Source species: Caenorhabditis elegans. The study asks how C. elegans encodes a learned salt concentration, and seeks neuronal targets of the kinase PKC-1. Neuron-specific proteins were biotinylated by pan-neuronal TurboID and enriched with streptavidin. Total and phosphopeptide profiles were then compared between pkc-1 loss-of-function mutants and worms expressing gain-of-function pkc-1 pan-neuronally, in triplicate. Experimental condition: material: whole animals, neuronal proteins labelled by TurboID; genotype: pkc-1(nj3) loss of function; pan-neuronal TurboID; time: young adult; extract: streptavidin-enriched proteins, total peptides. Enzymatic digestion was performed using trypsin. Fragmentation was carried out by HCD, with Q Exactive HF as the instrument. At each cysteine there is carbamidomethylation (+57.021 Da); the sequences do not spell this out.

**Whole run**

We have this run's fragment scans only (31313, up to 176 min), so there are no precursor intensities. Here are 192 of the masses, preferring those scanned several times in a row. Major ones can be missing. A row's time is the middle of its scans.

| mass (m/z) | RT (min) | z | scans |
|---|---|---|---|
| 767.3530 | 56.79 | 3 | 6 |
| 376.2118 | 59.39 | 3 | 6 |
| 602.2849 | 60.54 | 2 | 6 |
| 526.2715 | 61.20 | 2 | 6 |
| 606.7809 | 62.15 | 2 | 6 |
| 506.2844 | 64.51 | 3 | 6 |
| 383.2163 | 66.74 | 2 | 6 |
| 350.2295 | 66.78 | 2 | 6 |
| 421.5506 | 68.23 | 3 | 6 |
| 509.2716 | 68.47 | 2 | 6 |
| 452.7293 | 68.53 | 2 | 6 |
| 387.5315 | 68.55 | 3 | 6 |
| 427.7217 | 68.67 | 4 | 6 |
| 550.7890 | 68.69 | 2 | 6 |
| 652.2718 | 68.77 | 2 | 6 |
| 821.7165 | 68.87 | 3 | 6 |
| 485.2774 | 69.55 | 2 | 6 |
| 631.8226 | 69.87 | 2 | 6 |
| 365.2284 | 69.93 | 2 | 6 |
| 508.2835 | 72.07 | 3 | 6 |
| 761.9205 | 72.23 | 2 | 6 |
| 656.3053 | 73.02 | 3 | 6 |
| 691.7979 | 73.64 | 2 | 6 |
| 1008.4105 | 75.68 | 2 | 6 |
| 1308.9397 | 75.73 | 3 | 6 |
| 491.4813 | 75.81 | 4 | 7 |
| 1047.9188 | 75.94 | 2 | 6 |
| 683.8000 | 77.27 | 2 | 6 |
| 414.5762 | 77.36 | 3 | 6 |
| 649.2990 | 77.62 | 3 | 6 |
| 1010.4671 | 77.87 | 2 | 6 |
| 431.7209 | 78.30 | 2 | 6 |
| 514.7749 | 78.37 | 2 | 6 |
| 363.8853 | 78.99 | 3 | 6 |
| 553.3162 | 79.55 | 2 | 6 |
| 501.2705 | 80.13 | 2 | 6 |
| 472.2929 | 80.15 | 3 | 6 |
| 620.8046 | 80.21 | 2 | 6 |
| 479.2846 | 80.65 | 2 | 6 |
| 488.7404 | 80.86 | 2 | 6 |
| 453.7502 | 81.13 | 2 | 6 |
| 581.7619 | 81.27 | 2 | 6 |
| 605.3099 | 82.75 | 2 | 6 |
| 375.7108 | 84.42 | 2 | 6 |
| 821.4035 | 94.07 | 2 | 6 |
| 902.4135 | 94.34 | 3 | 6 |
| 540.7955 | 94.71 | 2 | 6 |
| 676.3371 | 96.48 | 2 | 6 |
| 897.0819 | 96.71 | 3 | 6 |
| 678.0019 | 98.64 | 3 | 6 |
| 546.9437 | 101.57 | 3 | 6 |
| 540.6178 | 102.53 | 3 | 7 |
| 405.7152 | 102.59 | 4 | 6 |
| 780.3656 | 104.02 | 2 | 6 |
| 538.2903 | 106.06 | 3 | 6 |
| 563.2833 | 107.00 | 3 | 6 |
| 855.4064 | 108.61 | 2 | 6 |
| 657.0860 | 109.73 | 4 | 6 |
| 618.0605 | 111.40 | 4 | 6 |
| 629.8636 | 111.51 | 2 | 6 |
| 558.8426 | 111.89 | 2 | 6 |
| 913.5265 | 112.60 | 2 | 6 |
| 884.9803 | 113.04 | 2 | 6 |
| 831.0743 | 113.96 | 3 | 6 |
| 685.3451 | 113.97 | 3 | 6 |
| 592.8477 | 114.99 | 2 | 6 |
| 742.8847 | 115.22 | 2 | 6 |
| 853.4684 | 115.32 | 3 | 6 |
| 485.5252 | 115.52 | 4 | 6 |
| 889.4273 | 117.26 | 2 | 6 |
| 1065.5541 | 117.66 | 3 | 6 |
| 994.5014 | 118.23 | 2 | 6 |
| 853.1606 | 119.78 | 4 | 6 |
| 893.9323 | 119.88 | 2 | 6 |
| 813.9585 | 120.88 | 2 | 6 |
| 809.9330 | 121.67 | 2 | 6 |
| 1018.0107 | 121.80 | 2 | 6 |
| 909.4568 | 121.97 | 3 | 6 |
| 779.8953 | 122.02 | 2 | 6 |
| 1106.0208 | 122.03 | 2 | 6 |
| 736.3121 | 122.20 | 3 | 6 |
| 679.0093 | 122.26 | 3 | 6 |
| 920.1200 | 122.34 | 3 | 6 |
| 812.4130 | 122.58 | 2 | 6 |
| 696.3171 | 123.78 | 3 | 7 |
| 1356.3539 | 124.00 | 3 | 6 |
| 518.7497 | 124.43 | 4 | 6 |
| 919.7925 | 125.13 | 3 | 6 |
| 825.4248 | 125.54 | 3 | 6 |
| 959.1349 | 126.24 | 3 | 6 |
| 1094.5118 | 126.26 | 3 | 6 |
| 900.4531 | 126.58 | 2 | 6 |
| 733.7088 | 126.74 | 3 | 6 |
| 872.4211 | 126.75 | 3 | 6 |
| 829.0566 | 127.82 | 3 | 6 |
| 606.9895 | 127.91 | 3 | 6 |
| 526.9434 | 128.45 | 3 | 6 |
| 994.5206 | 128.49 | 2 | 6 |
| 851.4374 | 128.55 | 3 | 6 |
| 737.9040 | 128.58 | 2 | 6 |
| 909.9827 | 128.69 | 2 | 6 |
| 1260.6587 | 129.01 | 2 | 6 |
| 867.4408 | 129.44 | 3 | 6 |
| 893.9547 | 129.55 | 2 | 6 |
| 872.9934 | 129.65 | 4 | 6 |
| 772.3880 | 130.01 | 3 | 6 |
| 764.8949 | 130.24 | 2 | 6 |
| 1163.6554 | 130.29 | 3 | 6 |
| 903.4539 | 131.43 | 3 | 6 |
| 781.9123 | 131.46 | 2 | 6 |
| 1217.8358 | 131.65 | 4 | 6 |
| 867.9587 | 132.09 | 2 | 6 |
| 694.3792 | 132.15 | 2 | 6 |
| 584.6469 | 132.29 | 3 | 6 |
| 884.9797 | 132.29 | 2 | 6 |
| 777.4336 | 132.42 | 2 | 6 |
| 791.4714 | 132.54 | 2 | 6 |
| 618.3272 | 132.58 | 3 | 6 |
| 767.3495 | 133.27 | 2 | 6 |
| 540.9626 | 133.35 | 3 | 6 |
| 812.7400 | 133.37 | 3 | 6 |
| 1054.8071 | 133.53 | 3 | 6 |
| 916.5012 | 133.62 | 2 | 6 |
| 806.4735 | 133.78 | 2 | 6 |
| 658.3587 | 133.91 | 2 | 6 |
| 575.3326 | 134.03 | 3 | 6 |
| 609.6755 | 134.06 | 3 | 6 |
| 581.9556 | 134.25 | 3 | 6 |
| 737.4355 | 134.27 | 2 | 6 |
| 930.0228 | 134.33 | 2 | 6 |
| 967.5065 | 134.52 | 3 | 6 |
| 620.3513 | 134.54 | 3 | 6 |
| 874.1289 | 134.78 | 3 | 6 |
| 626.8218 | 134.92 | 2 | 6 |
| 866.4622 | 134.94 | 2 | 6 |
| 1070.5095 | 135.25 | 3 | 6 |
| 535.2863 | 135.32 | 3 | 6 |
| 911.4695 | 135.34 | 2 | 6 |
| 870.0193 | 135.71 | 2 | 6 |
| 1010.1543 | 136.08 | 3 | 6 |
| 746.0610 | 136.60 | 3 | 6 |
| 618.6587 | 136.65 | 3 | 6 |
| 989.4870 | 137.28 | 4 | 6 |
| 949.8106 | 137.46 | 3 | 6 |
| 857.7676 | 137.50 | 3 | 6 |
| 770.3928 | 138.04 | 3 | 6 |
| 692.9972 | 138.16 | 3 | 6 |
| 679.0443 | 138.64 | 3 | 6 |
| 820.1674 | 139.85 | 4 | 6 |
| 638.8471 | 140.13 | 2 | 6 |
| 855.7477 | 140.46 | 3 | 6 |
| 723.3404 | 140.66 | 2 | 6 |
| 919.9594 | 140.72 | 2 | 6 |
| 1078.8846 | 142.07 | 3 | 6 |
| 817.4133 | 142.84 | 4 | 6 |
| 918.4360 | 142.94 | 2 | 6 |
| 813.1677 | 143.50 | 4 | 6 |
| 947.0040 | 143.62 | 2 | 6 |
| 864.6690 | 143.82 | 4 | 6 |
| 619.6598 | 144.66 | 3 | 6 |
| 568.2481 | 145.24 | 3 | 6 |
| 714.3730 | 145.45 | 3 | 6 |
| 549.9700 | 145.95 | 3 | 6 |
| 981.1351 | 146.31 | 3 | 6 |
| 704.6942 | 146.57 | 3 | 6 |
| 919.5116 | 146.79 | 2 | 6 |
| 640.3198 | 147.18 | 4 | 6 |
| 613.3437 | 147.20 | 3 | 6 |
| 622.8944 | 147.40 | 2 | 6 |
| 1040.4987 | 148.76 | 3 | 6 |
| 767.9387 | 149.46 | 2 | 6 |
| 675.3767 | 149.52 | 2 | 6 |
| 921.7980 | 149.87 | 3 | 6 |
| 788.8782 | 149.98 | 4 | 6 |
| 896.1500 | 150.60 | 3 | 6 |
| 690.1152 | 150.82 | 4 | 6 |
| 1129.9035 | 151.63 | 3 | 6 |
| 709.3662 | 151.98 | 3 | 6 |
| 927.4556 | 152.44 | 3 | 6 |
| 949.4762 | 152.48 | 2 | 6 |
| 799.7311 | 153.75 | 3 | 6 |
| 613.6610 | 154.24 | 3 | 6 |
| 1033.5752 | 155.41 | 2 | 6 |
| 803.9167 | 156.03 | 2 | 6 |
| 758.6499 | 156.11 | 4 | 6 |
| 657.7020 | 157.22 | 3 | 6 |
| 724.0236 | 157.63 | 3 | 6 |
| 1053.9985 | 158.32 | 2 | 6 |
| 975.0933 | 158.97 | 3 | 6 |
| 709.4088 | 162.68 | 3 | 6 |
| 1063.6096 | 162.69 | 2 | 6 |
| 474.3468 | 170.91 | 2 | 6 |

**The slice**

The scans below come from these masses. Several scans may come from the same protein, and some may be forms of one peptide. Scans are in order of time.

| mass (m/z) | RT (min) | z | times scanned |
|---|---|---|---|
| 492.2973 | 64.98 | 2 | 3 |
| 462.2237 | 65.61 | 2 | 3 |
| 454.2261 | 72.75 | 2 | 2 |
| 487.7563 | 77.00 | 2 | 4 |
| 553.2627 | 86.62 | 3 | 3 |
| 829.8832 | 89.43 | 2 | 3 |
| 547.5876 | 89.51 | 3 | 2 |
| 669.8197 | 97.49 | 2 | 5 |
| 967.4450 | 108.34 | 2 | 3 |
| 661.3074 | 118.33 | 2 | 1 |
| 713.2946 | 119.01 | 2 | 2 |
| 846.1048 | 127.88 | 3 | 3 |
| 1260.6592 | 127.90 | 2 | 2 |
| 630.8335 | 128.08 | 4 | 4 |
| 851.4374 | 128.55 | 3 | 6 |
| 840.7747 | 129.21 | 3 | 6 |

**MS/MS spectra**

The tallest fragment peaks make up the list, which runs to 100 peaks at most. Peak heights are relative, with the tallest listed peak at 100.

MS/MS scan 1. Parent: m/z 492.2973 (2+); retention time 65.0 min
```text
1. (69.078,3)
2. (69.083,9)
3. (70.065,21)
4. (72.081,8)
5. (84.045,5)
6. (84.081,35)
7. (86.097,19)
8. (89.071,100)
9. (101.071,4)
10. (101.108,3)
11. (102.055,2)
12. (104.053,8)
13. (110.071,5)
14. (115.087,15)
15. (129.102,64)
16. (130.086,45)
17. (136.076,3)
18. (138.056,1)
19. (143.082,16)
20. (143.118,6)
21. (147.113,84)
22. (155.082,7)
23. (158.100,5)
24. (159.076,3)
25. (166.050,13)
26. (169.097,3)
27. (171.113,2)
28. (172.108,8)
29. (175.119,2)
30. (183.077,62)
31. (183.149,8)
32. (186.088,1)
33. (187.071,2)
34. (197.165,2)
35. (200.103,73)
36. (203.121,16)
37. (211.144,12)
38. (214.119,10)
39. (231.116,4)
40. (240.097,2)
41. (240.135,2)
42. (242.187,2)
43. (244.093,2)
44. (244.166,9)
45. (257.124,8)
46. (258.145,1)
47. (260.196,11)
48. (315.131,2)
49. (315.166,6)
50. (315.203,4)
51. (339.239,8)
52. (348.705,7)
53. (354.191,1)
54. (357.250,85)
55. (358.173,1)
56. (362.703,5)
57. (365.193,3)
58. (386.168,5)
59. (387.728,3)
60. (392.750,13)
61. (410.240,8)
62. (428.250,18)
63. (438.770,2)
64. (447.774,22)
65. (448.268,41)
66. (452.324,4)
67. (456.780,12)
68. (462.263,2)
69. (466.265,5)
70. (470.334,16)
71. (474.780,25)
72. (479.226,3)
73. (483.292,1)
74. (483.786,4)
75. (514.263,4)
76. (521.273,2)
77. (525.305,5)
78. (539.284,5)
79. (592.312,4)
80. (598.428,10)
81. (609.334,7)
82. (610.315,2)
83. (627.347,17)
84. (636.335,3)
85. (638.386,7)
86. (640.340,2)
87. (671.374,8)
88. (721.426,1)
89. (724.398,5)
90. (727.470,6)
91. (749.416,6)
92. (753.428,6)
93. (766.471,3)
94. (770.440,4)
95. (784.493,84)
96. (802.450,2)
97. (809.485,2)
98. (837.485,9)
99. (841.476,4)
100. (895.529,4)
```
Match: AQGEKLPLK, 99%
From: Methylcrotonoyl-CoA carboxylase subunit alpha, mitochondrial (mccc-1, O45430)
Identified fragments: 70.065 (imm P), 84.045 (imm E-H2O), 84.081 (imm K-NH3), 86.097 (imm L/I), 101.071 (imm Q), 101.108 (imm K), 102.055 (imm E), 129.102 (y1-H2O), 130.086 (y1-NH3), 147.113 (y1), 159.076 (int GE-CO), 172.108 (a2), 183.077 (b2-NH3), 183.149 (int LP-CO), 186.088 (int QG), 187.071 (int GE), 200.103 (b2), 211.144 (int LP), 240.097 (b3-NH3), 240.135 (int EK-H2O), 242.187 (y2-H2O), 257.124 (b3), 258.145 (int EK), 260.196 (y2), 315.131 (int QGE), 315.166 (int GEK), 339.239 (y3-H2O), 354.191 (b7-NH3++), 357.250 (y3), 358.173 (a4), 362.703 (b7++), 386.168 (b4), 392.750 (y7++), 410.240 (b8-H2O++), 428.250 (int GEKL), 447.774 (y8-H2O++), 448.268 (y8-NH3++), 452.324 (y4-H2O), 456.780 (y8++), 470.334 (y4), 483.292 (parent-H2O++), 483.786 (parent-NH3++), 514.263 (b5), 598.428 (y5), 609.334 (b6-H2O), 610.315 (b6-NH3), 627.347 (b6), 724.398 (b7), 727.470 (y6), 784.493 (y7), 809.485 (a8), 837.485 (b8), 895.529 (y8-NH3)

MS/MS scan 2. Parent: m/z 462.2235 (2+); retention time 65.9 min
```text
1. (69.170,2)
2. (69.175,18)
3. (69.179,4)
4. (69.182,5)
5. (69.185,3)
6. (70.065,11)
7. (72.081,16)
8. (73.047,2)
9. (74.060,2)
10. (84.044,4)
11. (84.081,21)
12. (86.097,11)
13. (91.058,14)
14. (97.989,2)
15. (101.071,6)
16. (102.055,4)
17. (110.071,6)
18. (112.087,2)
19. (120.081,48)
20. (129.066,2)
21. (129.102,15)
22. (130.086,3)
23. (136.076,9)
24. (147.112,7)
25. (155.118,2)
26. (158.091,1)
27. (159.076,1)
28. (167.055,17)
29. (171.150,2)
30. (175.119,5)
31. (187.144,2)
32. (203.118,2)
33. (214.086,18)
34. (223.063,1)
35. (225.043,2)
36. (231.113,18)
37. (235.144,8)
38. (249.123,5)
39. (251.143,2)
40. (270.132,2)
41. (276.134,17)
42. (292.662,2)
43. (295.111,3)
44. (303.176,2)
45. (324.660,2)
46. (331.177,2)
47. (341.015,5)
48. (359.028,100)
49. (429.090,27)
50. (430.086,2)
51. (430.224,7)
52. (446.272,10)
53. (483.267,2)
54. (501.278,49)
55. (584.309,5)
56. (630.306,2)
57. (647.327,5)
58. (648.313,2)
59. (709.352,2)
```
Match: GAFM[Oxidation]PTAGR, 99%
From: Methylcrotonoyl-CoA carboxylase subunit alpha, mitochondrial (mccc-1, O45430)
Identified fragments: 70.065 (imm P), 74.060 (imm T), 101.071 (a2), 112.087 (imm R-NH3), 120.081 (imm F), 129.066 (b2), 158.091 (y1-NH3), 175.119 (y1), 251.143 (y5++), 276.134 (b3), 292.662 (y6-CH4SO++), 303.176 (y3), 324.660 (y6++), 430.224 (parent-CH4SO++), 483.267 (y5-H2O), 501.278 (y5), 630.306 (y6-H2O), 648.313 (y6)

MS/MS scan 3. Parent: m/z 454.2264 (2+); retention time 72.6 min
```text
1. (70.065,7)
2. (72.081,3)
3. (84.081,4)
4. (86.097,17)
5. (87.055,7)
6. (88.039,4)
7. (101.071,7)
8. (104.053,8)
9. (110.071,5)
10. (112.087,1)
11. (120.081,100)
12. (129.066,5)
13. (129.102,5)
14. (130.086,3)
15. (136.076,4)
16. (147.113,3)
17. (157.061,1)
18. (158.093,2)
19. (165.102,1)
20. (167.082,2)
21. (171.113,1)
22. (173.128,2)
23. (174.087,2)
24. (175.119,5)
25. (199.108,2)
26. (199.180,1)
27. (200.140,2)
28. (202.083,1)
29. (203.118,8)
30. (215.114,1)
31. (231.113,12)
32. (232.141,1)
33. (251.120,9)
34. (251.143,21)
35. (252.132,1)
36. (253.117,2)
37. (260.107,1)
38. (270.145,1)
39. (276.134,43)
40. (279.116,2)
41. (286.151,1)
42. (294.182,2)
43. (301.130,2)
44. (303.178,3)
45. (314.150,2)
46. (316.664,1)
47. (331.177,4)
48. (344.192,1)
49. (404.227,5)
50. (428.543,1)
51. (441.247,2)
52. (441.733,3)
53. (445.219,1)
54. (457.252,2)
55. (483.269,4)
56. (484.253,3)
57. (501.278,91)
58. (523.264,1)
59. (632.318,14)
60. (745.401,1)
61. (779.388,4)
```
Relative to scan 2, the neutral mass is about 15.99 Da lighter. The peaks in common include that scan's b2, b3, y1, y3, y5 and y5++. Moved by the same mass, divided by the ion's charge: scan 2's y6 to 632.318, y6++ to 316.664.
Match: GAFMPTAGR, 99%
From: Methylcrotonoyl-CoA carboxylase subunit alpha, mitochondrial (mccc-1, O45430)
Identified fragments: 70.065 (imm P), 101.071 (a2), 104.053 (imm M), 112.087 (imm R-NH3), 120.081 (imm F), 129.066 (b2), 158.093 (y1-NH3), 171.113 (int PT-CO), 175.119 (y1), 199.108 (int PT), 215.114 (y2-NH3), 232.141 (y2), 251.120 (int FM-CO), 251.143 (y5++), 252.132 (int PTA-H2O), 270.145 (int PTA), 276.134 (b3), 279.116 (int FM), 286.151 (y3-NH3), 303.178 (y3), 316.664 (y6++), 404.227 (y4), 445.219 (parent-H2O++), 483.269 (y5-H2O), 484.253 (y5-NH3), 501.278 (y5), 632.318 (y6), 779.388 (y7)

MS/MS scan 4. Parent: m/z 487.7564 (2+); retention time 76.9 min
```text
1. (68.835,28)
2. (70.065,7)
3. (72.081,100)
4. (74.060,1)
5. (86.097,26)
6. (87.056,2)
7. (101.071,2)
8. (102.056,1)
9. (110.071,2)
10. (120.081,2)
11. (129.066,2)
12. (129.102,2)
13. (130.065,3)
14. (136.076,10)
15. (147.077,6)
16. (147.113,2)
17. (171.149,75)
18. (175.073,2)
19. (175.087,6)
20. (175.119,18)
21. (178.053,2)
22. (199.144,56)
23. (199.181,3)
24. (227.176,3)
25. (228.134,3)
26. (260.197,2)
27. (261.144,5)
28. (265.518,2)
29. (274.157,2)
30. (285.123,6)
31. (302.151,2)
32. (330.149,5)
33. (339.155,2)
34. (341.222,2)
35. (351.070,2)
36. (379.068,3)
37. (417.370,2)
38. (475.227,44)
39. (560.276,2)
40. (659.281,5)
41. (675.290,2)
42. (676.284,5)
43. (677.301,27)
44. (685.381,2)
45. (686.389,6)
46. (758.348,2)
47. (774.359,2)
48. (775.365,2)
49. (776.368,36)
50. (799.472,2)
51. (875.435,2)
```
Match: VVVW[Oxidation]GQDR, 90%
From: Methylcrotonoyl-CoA carboxylase subunit alpha, mitochondrial (mccc-1, O45430)
Identified fragments: 72.081 (imm V), 101.071 (imm Q), 171.149 (a2), 175.119 (y1), 199.144 (b2), 274.157 (int VW[Oxidation]-CO), 302.151 (int VW[Oxidation]), 330.149 (y5-H2O++), 339.155 (y5++), 475.227 (y4), 677.301 (y5), 776.368 (y6), 875.435 (y7)

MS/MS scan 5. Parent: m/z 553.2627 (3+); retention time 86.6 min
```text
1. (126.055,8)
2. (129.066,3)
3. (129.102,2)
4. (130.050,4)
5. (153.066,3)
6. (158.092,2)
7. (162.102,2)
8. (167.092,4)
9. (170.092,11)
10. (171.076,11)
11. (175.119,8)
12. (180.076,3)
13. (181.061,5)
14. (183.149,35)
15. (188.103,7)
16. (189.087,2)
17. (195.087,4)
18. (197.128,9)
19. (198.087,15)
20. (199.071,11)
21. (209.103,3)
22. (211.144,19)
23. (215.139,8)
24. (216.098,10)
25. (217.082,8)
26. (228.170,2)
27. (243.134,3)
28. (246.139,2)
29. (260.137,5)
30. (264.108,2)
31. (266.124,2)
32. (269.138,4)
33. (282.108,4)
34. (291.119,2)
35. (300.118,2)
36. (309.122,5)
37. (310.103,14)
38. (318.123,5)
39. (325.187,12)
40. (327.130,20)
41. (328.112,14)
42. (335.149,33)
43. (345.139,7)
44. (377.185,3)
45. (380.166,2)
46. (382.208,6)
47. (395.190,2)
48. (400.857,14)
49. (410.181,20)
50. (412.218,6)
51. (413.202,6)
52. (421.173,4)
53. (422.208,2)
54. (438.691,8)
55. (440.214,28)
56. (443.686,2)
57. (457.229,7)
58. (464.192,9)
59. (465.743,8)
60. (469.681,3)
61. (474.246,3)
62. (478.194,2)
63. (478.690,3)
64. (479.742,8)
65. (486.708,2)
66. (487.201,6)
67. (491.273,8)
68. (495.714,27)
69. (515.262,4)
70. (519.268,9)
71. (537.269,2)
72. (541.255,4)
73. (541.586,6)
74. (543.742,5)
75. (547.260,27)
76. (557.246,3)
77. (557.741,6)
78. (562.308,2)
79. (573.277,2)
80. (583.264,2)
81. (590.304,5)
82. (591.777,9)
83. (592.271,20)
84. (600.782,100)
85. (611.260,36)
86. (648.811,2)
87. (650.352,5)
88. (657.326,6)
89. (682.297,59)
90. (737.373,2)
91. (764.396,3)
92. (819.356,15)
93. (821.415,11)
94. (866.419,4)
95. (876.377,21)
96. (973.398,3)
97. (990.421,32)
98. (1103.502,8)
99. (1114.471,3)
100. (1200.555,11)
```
Match: QSEIPLNGHAFECR, 99%
From: Methylcrotonoyl-CoA carboxylase subunit alpha, mitochondrial (mccc-1, O45430)
Identified fragments: 158.092 (y1-NH3), 167.092 (int GH-CO), 175.119 (y1), 183.149 (int IP-CO), 188.103 (a2), 189.087 (int SE-CO), 195.087 (int GH), 198.087 (b2-H2O), 199.071 (b2-NH3), 209.103 (int HA), 211.144 (int IP), 215.139 (int EI-CO), 216.098 (b2), 217.082 (int SE), 243.134 (int EI), 266.124 (int GHA), 318.123 (y2-NH3), 325.187 (int PLN), 327.130 (b3-H2O), 328.112 (b3-NH3), 335.149 (y2), 345.139 (b3), 380.166 (int NGHA), 382.208 (int PLNG), 410.181 (y6++), 438.691 (y7++), 440.214 (b4-H2O), 464.192 (y3), 479.742 (b9-H2O++), 486.708 (y8-H2O++), 487.201 (y8-NH3++), 495.714 (y8++), 515.262 (b10-H2O++), 519.268 (int PLNGH), 537.269 (b5-H2O), 543.742 (y9-NH3++), 547.260 (parent-H2O+++), 590.304 (int PLNGHA), 591.777 (y10-H2O++), 592.271 (y10-NH3++), 600.782 (y10++), 611.260 (y4), 648.811 (y11-NH3++), 650.352 (b6-H2O), 657.326 (y11++), 682.297 (y5), 764.396 (b7-H2O), 819.356 (y6), 821.415 (b8-H2O), 876.377 (y7), 973.398 (y8-NH3), 990.421 (y8), 1103.502 (y9), 1200.555 (y10)

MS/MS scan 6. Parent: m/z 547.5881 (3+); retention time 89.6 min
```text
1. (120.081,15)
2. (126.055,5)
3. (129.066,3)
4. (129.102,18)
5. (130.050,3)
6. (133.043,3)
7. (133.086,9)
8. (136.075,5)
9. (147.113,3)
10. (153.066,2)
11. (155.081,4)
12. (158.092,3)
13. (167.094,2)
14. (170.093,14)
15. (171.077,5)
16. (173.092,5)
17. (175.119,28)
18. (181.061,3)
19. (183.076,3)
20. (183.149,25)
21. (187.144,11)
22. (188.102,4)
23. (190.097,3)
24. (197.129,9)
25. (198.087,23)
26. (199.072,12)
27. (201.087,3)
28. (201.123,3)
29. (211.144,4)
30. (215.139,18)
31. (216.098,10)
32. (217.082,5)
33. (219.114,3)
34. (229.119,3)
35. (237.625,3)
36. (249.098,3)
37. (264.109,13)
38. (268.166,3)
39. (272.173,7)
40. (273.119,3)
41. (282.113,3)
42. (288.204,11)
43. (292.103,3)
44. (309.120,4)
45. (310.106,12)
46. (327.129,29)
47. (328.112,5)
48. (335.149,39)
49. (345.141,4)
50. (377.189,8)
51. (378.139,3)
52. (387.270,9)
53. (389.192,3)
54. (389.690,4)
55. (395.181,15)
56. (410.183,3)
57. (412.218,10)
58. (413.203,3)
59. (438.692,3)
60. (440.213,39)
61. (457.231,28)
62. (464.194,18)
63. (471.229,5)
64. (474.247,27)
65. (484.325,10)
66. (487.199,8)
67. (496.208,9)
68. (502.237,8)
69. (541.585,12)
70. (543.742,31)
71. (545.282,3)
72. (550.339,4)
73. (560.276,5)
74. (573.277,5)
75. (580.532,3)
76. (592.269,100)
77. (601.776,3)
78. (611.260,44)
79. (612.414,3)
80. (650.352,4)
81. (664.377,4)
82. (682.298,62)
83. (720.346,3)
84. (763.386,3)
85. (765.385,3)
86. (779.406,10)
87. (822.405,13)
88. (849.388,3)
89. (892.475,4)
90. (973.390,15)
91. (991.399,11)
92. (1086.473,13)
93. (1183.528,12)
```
Compared with scan 5, the neutral mass is about 17.02 Da lighter. Shared peaks include scan 5's y1, y2, y3, y4, y5, y6++ and y7++. Shifted by that mass: scan 5's b2 to 199.072, b3 to 328.112.
Match: [Gln->pyro-Glu]-QSEIPLNGHAFECR, 99%
From: Methylcrotonoyl-CoA carboxylase subunit alpha, mitochondrial (mccc-1, O45430)
Identified fragments: 120.081 (imm F), 133.043 (imm C(cam)), 158.092 (y1-NH3), 171.077 (a2), 175.119 (y1), 181.061 (b2-H2O), 183.149 (int IP-CO), 199.072 (b2), 211.144 (int IP), 217.082 (int SE), 219.114 (int AF), 310.106 (b3-H2O), 328.112 (b3), 335.149 (y2), 410.183 (y6++), 438.692 (y7++), 464.194 (y3), 471.229 (b9-H2O++), 487.199 (y8-NH3++), 541.585 (parent-H2O+++), 543.742 (y9-NH3++), 592.269 (y10-NH3++), 611.260 (y4), 682.298 (y5), 765.385 (b7), 822.405 (b8), 973.390 (y8-NH3), 1086.473 (y9-NH3), 1183.528 (y10-NH3)

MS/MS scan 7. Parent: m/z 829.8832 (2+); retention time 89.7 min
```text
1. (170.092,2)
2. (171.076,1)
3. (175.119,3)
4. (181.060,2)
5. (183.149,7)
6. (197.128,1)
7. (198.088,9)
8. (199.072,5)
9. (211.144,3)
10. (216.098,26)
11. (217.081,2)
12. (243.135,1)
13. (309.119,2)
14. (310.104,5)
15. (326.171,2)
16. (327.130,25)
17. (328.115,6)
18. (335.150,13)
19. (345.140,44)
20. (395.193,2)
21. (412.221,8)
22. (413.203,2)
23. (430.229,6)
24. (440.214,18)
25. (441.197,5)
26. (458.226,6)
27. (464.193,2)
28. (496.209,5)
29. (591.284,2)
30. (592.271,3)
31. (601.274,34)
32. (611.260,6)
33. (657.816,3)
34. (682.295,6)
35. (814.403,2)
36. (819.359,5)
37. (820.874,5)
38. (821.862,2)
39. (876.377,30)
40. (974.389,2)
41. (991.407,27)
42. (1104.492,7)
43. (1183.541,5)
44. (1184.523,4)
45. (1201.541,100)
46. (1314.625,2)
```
Against scan 5, this peptide measures about 0.99 Da heavier. Shared peaks include scan 5's b3, y1, y2, y3, y4, y5, y6 and y7. Moved by the same mass, divided by the ion's charge: that scan's y8 to 991.407, y8++ to 496.209, y9 to 1104.492, y10 to 1201.541, y10++ to 601.274.
Match: QSEIPLN[Deamidated]GHAFECR, 99%
From: Methylcrotonoyl-CoA carboxylase subunit alpha, mitochondrial (mccc-1, O45430)
Identified fragments: 175.119 (y1), 183.149 (int IP-CO), 198.088 (b2-H2O), 199.072 (b2-NH3), 211.144 (int IP), 216.098 (b2), 217.081 (int SE), 243.135 (int EI), 326.171 (int PLN[Deamidated]), 327.130 (b3-H2O), 328.115 (b3-NH3), 335.150 (y2), 345.140 (b3), 430.229 (a4), 440.214 (b4-H2O), 441.197 (b4-NH3), 458.226 (b4), 464.193 (y3), 496.209 (y8++), 592.271 (y10-H2O++), 601.274 (y10++), 611.260 (y4), 657.816 (y11++), 682.295 (y5), 819.359 (y6), 820.874 (parent-H2O++), 876.377 (y7), 991.407 (y8), 1104.492 (y9), 1183.541 (y10-H2O), 1184.523 (y10-NH3), 1201.541 (y10), 1314.625 (y11)

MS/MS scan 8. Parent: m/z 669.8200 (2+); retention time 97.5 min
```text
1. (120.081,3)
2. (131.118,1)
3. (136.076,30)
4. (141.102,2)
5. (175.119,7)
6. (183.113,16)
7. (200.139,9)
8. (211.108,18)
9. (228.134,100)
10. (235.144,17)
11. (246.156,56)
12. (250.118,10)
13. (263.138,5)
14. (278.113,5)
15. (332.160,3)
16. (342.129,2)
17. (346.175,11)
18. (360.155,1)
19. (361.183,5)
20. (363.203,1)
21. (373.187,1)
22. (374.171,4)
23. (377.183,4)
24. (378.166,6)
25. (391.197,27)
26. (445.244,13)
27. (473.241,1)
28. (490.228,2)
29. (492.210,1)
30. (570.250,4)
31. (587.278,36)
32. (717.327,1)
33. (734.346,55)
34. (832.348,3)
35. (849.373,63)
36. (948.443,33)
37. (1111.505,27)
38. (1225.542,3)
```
Match: LNYVDFPEDAR, 99%
From: Methylcrotonoyl-CoA carboxylase subunit alpha, mitochondrial (mccc-1, O45430)
Identified fragments: 120.081 (imm F), 136.076 (imm Y), 175.119 (y1), 200.139 (a2), 211.108 (b2-NH3), 228.134 (b2), 235.144 (int YV-CO), 246.156 (y2), 250.118 (int NY-CO), 263.138 (int YV), 278.113 (int NY), 342.129 (int PED), 360.155 (int DFP), 361.183 (y3), 363.203 (a3), 373.187 (b3-H2O), 374.171 (b3-NH3), 377.183 (int NYV), 378.166 (int YVD), 391.197 (b3), 473.241 (b4-NH3), 490.228 (y4), 492.210 (int NYVD), 570.250 (y5-NH3), 587.278 (y5), 734.346 (y6), 832.348 (y7-NH3), 849.373 (y7), 948.443 (y8), 1111.505 (y9), 1225.542 (y10)

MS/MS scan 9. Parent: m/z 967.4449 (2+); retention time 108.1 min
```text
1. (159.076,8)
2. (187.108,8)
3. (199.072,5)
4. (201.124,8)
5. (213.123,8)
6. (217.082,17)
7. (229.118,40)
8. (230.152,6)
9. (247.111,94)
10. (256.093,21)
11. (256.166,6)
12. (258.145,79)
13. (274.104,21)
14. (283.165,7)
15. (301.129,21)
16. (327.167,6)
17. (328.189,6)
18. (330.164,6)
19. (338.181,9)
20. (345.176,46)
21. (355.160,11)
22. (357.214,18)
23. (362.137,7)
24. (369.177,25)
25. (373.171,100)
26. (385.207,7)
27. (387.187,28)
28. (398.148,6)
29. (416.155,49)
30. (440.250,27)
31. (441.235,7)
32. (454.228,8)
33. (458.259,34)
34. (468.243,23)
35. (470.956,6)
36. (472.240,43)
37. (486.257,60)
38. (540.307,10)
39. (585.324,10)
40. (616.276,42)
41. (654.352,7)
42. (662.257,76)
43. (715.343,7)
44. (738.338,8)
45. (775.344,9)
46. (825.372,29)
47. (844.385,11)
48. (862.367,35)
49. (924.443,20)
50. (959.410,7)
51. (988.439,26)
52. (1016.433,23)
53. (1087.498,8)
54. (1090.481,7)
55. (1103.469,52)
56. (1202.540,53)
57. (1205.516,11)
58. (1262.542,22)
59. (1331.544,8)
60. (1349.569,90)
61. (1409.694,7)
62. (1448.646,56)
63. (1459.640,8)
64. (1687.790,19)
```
Match: IDTGVVSGDEVSIHYDPM, 99%
From: Methylcrotonoyl-CoA carboxylase subunit alpha, mitochondrial (mccc-1, O45430)
Identified fragments: 159.076 (int TG), 187.108 (int VS), 199.072 (int DT-H2O), 201.124 (a2), 217.082 (int DT), 229.118 (b2), 247.111 (y2), 256.093 (int DTG-H2O), 256.166 (int GVV), 258.145 (int TGV), 274.104 (int DTG), 301.129 (int HY), 330.164 (b3), 338.181 (int SIH), 357.214 (int TGVV), 362.137 (y3), 369.177 (b4-H2O), 373.171 (int DTGV), 387.187 (b4), 416.155 (int HYD), 458.259 (a5), 468.243 (b5-H2O), 486.257 (b5), 585.324 (b6), 654.352 (b7-H2O), 662.257 (y5), 775.344 (y6), 844.385 (b16++), 862.367 (y7), 1090.481 (y9), 1205.516 (y10), 1262.542 (y11), 1331.544 (y12-H2O), 1349.569 (y12), 1409.694 (b14), 1448.646 (y13), 1687.790 (b16)

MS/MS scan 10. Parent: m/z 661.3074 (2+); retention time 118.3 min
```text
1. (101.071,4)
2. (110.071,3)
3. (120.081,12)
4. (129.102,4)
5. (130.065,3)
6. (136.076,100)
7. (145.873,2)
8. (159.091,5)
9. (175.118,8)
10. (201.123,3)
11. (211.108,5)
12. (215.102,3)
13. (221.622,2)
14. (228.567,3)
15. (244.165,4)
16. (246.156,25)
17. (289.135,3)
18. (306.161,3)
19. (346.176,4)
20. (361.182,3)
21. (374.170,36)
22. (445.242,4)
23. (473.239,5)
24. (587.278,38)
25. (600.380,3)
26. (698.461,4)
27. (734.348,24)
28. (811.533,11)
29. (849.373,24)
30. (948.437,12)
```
Relative to scan 8, this peptide measures about 17.03 Da lighter. Shared peaks include scan 8's y1, y2, y3, y5, y6, y7 and y8. Moved by the same mass: scan 8's b2 to 211.108, b3 to 374.170.
Match: LN[Ammonia-loss]YVDFPEDAR, 75%
From: Methylcrotonoyl-CoA carboxylase subunit alpha, mitochondrial (mccc-1, O45430), if the peptide is right
Identified fragments: 120.081 (imm F), 136.076 (imm Y), 175.118 (y1), 211.108 (b2), 215.102 (int VD), 246.156 (y2), 346.176 (a3), 361.182 (y3), 374.170 (b3), 445.242 (a4), 473.239 (b4), 587.278 (y5), 734.348 (y6), 849.373 (y7), 948.437 (y8)

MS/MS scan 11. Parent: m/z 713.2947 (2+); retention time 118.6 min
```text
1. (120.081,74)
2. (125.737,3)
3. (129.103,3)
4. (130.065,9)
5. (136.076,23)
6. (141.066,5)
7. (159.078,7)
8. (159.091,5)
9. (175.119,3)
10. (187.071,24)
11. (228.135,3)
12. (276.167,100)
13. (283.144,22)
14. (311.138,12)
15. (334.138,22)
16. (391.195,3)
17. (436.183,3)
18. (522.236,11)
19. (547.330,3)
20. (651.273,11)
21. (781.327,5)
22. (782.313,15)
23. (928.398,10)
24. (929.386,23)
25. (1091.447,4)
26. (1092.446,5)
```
Match: GEFYFMEMN[Deamidated]TR, 99%
From: Methylcrotonoyl-CoA carboxylase subunit alpha, mitochondrial (mccc-1, O45430)
Identified fragments: 120.081 (imm F), 136.076 (imm Y), 159.078 (a2), 175.119 (y1), 187.071 (b2), 276.167 (y2), 283.144 (int FY-CO), 311.138 (int FY), 334.138 (b3), 391.195 (y3), 522.236 (y4), 651.273 (y5), 782.313 (y6), 929.386 (y7), 1092.446 (y8)

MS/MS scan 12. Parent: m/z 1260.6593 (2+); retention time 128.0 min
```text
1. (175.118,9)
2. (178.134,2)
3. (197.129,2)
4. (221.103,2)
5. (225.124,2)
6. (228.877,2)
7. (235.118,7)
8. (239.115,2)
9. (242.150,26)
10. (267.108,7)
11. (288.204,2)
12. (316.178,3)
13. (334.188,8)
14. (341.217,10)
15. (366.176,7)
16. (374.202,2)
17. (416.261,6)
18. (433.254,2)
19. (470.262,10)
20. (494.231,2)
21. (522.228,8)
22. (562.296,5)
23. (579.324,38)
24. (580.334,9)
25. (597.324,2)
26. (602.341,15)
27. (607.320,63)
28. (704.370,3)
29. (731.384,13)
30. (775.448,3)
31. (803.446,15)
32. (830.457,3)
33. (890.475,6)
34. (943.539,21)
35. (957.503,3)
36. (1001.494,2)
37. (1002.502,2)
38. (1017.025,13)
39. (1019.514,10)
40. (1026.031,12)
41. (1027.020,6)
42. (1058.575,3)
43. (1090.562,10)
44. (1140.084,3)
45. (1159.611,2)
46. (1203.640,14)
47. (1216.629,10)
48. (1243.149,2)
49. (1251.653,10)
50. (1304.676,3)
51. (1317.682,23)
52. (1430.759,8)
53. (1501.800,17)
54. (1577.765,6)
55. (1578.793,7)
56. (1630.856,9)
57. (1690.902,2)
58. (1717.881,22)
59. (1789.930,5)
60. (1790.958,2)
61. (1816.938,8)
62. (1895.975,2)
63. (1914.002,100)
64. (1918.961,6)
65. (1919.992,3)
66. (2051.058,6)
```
Match: LQVEHPVSEAITGTDLVEWQLR, 99%
From: Methylcrotonoyl-CoA carboxylase subunit alpha, mitochondrial (mccc-1, O45430)
Identified fragments: 175.118 (y1), 197.129 (int PV), 225.124 (b2-NH3), 235.118 (int HP), 239.115 (int EH-CO), 242.150 (b2), 267.108 (int EH), 288.204 (y2), 334.188 (int HPV), 341.217 (b3), 366.176 (int VEH), 416.261 (y3), 470.262 (b4), 579.324 (a5), 597.324 (int PVSEAI), 602.341 (y4), 607.320 (b5), 704.370 (b6), 731.384 (y5), 775.448 (a7), 803.446 (b7), 830.457 (y6), 890.475 (b8), 943.539 (y7), 957.503 (y17++), 1001.494 (b9-H2O), 1002.502 (b9-NH3), 1017.025 (y18-H2O++), 1019.514 (b9), 1026.031 (y18++), 1058.575 (y8), 1090.562 (b10), 1140.084 (y20++), 1159.611 (y9), 1203.640 (b11), 1216.629 (y10), 1251.653 (parent-H2O++), 1304.676 (b12), 1317.682 (y11), 1430.759 (y12), 1501.800 (y13), 1577.765 (b15), 1630.856 (y14), 1717.881 (y15), 1789.930 (b17), 1816.938 (y16), 1895.975 (y17-H2O), 1914.002 (y17), 1918.961 (b18), 2051.058 (y18)

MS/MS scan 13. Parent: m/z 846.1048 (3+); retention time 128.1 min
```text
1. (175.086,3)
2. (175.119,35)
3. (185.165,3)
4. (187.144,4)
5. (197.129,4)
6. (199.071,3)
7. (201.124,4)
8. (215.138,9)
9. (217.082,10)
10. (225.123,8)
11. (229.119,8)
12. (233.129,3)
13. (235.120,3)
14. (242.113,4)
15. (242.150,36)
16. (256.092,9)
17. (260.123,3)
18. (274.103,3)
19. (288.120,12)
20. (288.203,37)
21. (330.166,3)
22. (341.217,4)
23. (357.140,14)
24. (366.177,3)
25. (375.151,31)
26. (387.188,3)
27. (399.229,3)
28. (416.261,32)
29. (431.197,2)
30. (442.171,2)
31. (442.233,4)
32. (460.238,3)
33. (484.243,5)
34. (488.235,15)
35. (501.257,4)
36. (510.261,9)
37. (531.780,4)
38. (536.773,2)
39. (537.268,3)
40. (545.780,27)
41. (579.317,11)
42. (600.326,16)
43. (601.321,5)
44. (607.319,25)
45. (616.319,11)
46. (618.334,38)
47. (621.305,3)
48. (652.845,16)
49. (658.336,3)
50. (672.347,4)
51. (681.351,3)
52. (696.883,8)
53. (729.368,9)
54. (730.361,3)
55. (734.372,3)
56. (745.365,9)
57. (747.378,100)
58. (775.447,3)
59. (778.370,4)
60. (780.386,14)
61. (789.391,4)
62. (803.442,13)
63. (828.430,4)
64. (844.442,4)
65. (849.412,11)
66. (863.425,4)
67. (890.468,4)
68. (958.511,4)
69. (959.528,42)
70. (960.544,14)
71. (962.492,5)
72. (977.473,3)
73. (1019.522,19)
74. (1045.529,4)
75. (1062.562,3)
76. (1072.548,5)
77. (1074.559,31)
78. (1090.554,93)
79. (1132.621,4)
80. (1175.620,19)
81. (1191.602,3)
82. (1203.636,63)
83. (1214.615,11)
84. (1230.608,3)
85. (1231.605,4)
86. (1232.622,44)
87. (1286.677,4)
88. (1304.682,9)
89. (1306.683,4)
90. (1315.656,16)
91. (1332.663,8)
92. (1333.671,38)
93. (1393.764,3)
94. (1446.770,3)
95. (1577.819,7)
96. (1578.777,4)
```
Compared with scan 12, the neutral mass is about 15.99 Da heavier. The peaks in common include that scan's b8, b9, b10, b11, b12, y1, y2 and y3. Moved by the same mass: that scan's y4 to 618.334, y5 to 747.378, y7 to 959.528, y8 to 1074.559, y9 to 1175.620.
Match: LQVEHPVSEAITGTDLVEW[Oxidation]QLR, 90%
From: Methylcrotonoyl-CoA carboxylase subunit alpha, mitochondrial (mccc-1, O45430)
Identified fragments: 175.119 (y1), 187.144 (int IT-CO), 197.129 (int PV), 199.071 (int SE-H2O), 201.124 (int VE-CO), 215.138 (int IT), 217.082 (int SE), 225.123 (b2-NH3), 229.119 (int VE), 235.120 (int HP), 242.113 (int TGT-H2O), 242.150 (b2), 256.092 (int GTD-H2O), 260.123 (int TGT), 274.103 (int GTD), 288.120 (int SEA), 288.203 (y2), 330.166 (int TDL), 341.217 (b3), 366.177 (int VEH), 375.151 (int TGTD), 387.188 (int VSEA), 399.229 (y3-NH3), 416.261 (y3), 484.243 (int PVSEA), 501.257 (b9-H2O++), 510.261 (b9++), 536.773 (b10-H2O++), 537.268 (b10-NH3++), 545.780 (b10++), 600.326 (y4-H2O), 607.319 (b5), 618.334 (y4), 652.845 (b12++), 658.336 (y11-H2O++), 672.347 (b13-H2O++), 681.351 (b13++), 729.368 (y5-H2O), 730.361 (y5-NH3), 747.378 (y5), 775.447 (a7), 780.386 (b15-H2O++), 789.391 (b15++), 803.442 (b7), 828.430 (y6-H2O), 890.468 (b8), 959.528 (y7), 1019.522 (b9), 1062.562 (a10), 1072.548 (b10-H2O), 1074.559 (y8), 1090.554 (b10), 1175.620 (y9), 1203.636 (b11), 1214.615 (y10-H2O), 1232.622 (y10), 1286.677 (b12-H2O), 1304.682 (b12), 1315.656 (y11-H2O), 1333.671 (y11), 1446.770 (y12)

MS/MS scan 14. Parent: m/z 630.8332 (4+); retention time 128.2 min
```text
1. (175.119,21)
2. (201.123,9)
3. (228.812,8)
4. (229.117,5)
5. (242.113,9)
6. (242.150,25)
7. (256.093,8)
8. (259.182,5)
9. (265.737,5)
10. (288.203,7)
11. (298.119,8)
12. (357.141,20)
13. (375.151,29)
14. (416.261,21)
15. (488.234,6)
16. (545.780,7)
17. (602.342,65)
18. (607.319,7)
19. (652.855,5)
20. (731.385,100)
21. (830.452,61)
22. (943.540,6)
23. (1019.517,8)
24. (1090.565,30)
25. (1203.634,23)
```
Same neutral mass as scan 12, in a different charge state and at about the same time. Recurring here: that scan's b11, y1, y2, y3, y4, y5, y6 and y7.
Match: LQVEHPVSEAITGTDLVEWQLR, 99%
From: Methylcrotonoyl-CoA carboxylase subunit alpha, mitochondrial (mccc-1, O45430)
Identified fragments: 175.119 (y1), 201.123 (int VE-CO), 229.117 (int VE), 242.150 (b2), 288.203 (y2), 375.151 (int TGTD), 416.261 (y3), 545.780 (b10++), 602.342 (y4), 607.319 (b5), 731.385 (y5), 830.452 (y6), 943.540 (y7), 1019.517 (b9), 1203.634 (b11)

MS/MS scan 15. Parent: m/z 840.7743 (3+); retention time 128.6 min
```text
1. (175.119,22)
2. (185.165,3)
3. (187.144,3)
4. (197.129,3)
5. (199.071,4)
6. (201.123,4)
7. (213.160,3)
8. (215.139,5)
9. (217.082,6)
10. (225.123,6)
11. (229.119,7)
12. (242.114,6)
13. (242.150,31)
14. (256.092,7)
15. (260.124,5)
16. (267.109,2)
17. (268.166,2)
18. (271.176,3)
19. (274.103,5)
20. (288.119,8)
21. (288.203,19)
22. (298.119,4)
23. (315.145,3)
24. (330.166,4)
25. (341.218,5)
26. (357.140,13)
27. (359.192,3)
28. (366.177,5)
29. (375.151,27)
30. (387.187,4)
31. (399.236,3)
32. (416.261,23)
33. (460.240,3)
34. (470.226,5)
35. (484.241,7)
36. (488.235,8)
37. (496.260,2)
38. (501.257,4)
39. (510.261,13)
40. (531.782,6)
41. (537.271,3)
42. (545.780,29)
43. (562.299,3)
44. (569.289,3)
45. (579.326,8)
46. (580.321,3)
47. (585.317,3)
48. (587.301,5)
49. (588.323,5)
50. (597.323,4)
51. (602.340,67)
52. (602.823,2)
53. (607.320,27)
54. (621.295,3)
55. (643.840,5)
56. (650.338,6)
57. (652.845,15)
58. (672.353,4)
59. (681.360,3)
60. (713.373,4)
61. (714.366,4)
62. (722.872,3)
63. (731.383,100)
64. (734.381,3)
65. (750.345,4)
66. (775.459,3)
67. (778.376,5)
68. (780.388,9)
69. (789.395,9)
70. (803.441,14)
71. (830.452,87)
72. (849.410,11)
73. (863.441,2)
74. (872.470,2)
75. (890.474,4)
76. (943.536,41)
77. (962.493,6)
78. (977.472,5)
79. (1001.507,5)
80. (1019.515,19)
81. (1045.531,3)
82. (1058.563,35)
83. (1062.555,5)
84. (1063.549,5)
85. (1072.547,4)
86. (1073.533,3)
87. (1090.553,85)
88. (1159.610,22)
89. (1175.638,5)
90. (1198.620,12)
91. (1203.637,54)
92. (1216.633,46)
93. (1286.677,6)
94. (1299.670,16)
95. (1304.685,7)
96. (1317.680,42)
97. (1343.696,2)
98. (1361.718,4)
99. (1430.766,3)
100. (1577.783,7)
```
Same neutral mass as scan 14, at another charge and at about the same time. The peaks in common include that scan's b11, y1, y2, y3, y4, y5, y6 and y7.
Match: LQVEHPVSEAITGTDLVEWQLR, 99%
From: Methylcrotonoyl-CoA carboxylase subunit alpha, mitochondrial (mccc-1, O45430)
Identified fragments: 175.119 (y1), 185.165 (int LV-CO), 187.144 (int IT-CO), 197.129 (int PV), 199.071 (int SE-H2O), 201.123 (int VE-CO), 213.160 (int LV), 215.139 (int IT), 217.082 (int SE), 225.123 (b2-NH3), 229.119 (int VE), 242.114 (int TGT-H2O), 242.150 (b2), 256.092 (int GTD-H2O), 260.124 (int TGT), 267.109 (int EH), 271.176 (y2-NH3), 274.103 (int GTD), 288.119 (int SEA), 288.203 (y2), 315.145 (int WQ), 330.166 (int TDL), 341.218 (b3), 366.177 (int VEH), 375.151 (int TGTD), 387.187 (int VSEA), 399.236 (y3-NH3), 416.261 (y3), 484.241 (int PVSEA), 501.257 (b9-H2O++), 510.261 (b9++), 537.271 (b10-NH3++), 545.780 (b10++), 579.326 (a5), 585.317 (y4-NH3), 597.323 (int PVSEAI), 602.340 (y4), 607.320 (b5), 643.840 (b12-H2O++), 650.338 (y11-H2O++), 652.845 (b12++), 672.353 (b13-H2O++), 681.360 (b13++), 713.373 (y5-H2O), 722.872 (b14-H2O++), 731.383 (y5), 780.388 (b15-H2O++), 789.395 (b15++), 803.441 (b7), 830.452 (y6), 872.470 (b8-H2O), 890.474 (b8), 943.536 (y7), 1001.507 (b9-H2O), 1019.515 (b9), 1058.563 (y8), 1062.555 (a10), 1072.547 (b10-H2O), 1073.533 (b10-NH3), 1090.553 (b10), 1159.610 (y9), 1175.638 (a11), 1198.620 (y10-H2O), 1203.637 (b11), 1216.633 (y10), 1286.677 (b12-H2O), 1299.670 (y11-H2O), 1304.685 (b12), 1317.680 (y11), 1343.696 (b13-H2O), 1361.718 (b13), 1430.766 (y12), 1577.783 (b15)

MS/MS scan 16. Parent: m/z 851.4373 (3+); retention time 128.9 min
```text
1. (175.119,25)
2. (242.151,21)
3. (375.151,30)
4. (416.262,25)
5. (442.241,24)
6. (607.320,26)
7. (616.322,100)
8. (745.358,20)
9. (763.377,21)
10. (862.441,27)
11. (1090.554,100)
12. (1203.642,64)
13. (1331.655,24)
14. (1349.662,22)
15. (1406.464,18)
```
Match: LQVEHPVSEAITGTDLVEW[Dioxidation]QLR, 40%
From: Methylcrotonoyl-CoA carboxylase subunit alpha, mitochondrial (mccc-1, O45430), if the peptide is right
Identified fragments: 175.119 (y1), 242.151 (b2), 375.151 (int TGTD), 416.262 (y3), 607.320 (b5), 616.322 (y4-H2O), 745.358 (y5-H2O), 763.377 (y5), 862.441 (y6), 1090.554 (b10), 1203.642 (b11), 1331.655 (y11-H2O), 1349.662 (y11)

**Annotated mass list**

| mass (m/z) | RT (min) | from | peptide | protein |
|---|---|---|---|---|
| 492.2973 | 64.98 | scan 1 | AQGEKLPLK | mccc-1 |
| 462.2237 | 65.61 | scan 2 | GAFM[Oxidation]PTAGR | mccc-1 |
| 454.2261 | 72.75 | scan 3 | GAFMPTAGR | mccc-1 |
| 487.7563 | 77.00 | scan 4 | VVVW[Oxidation]GQDR | mccc-1 |
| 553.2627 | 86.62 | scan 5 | QSEIPLNGHAFECR | mccc-1 |
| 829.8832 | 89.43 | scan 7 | QSEIPLN[Deamidated]GHAFECR | mccc-1 |
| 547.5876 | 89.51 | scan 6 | [Gln->pyro-Glu]-QSEIPLNGHAFECR | mccc-1 |
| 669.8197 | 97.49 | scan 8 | LNYVDFPEDAR | mccc-1 |
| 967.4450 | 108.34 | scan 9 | IDTGVVSGDEVSIHYDPM | mccc-1 |
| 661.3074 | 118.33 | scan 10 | LN[Ammonia-loss]YVDFPEDAR (uncertain) | mccc-1, if the peptide is right |
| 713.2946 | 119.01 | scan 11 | GEFYFMEMN[Deamidated]TR | mccc-1 |
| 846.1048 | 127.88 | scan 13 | LQVEHPVSEAITGTDLVEW[Oxidation]QLR | mccc-1 |
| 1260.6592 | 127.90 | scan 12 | LQVEHPVSEAITGTDLVEWQLR | mccc-1 |
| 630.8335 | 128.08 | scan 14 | LQVEHPVSEAITGTDLVEWQLR | mccc-1 |
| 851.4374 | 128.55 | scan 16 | LQVEHPVSEAITGTDLVEW[Dioxidation]QLR (only a guess) | mccc-1, if the peptide is right |
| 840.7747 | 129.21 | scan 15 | LQVEHPVSEAITGTDLVEWQLR | mccc-1 |

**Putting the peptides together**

- Scans 1, 2, 3, 4, 5, 6, 7, 8, 9, 11, 12, 13, 14 and 15: 8 peptides of Methylcrotonoyl-CoA carboxylase subunit alpha, mitochondrial (mccc-1, O45430). These scans cover residues 299-331, 333-355, 364-401 and 405-412 of its 671 residues. Scans 10 and 16 may belong here too.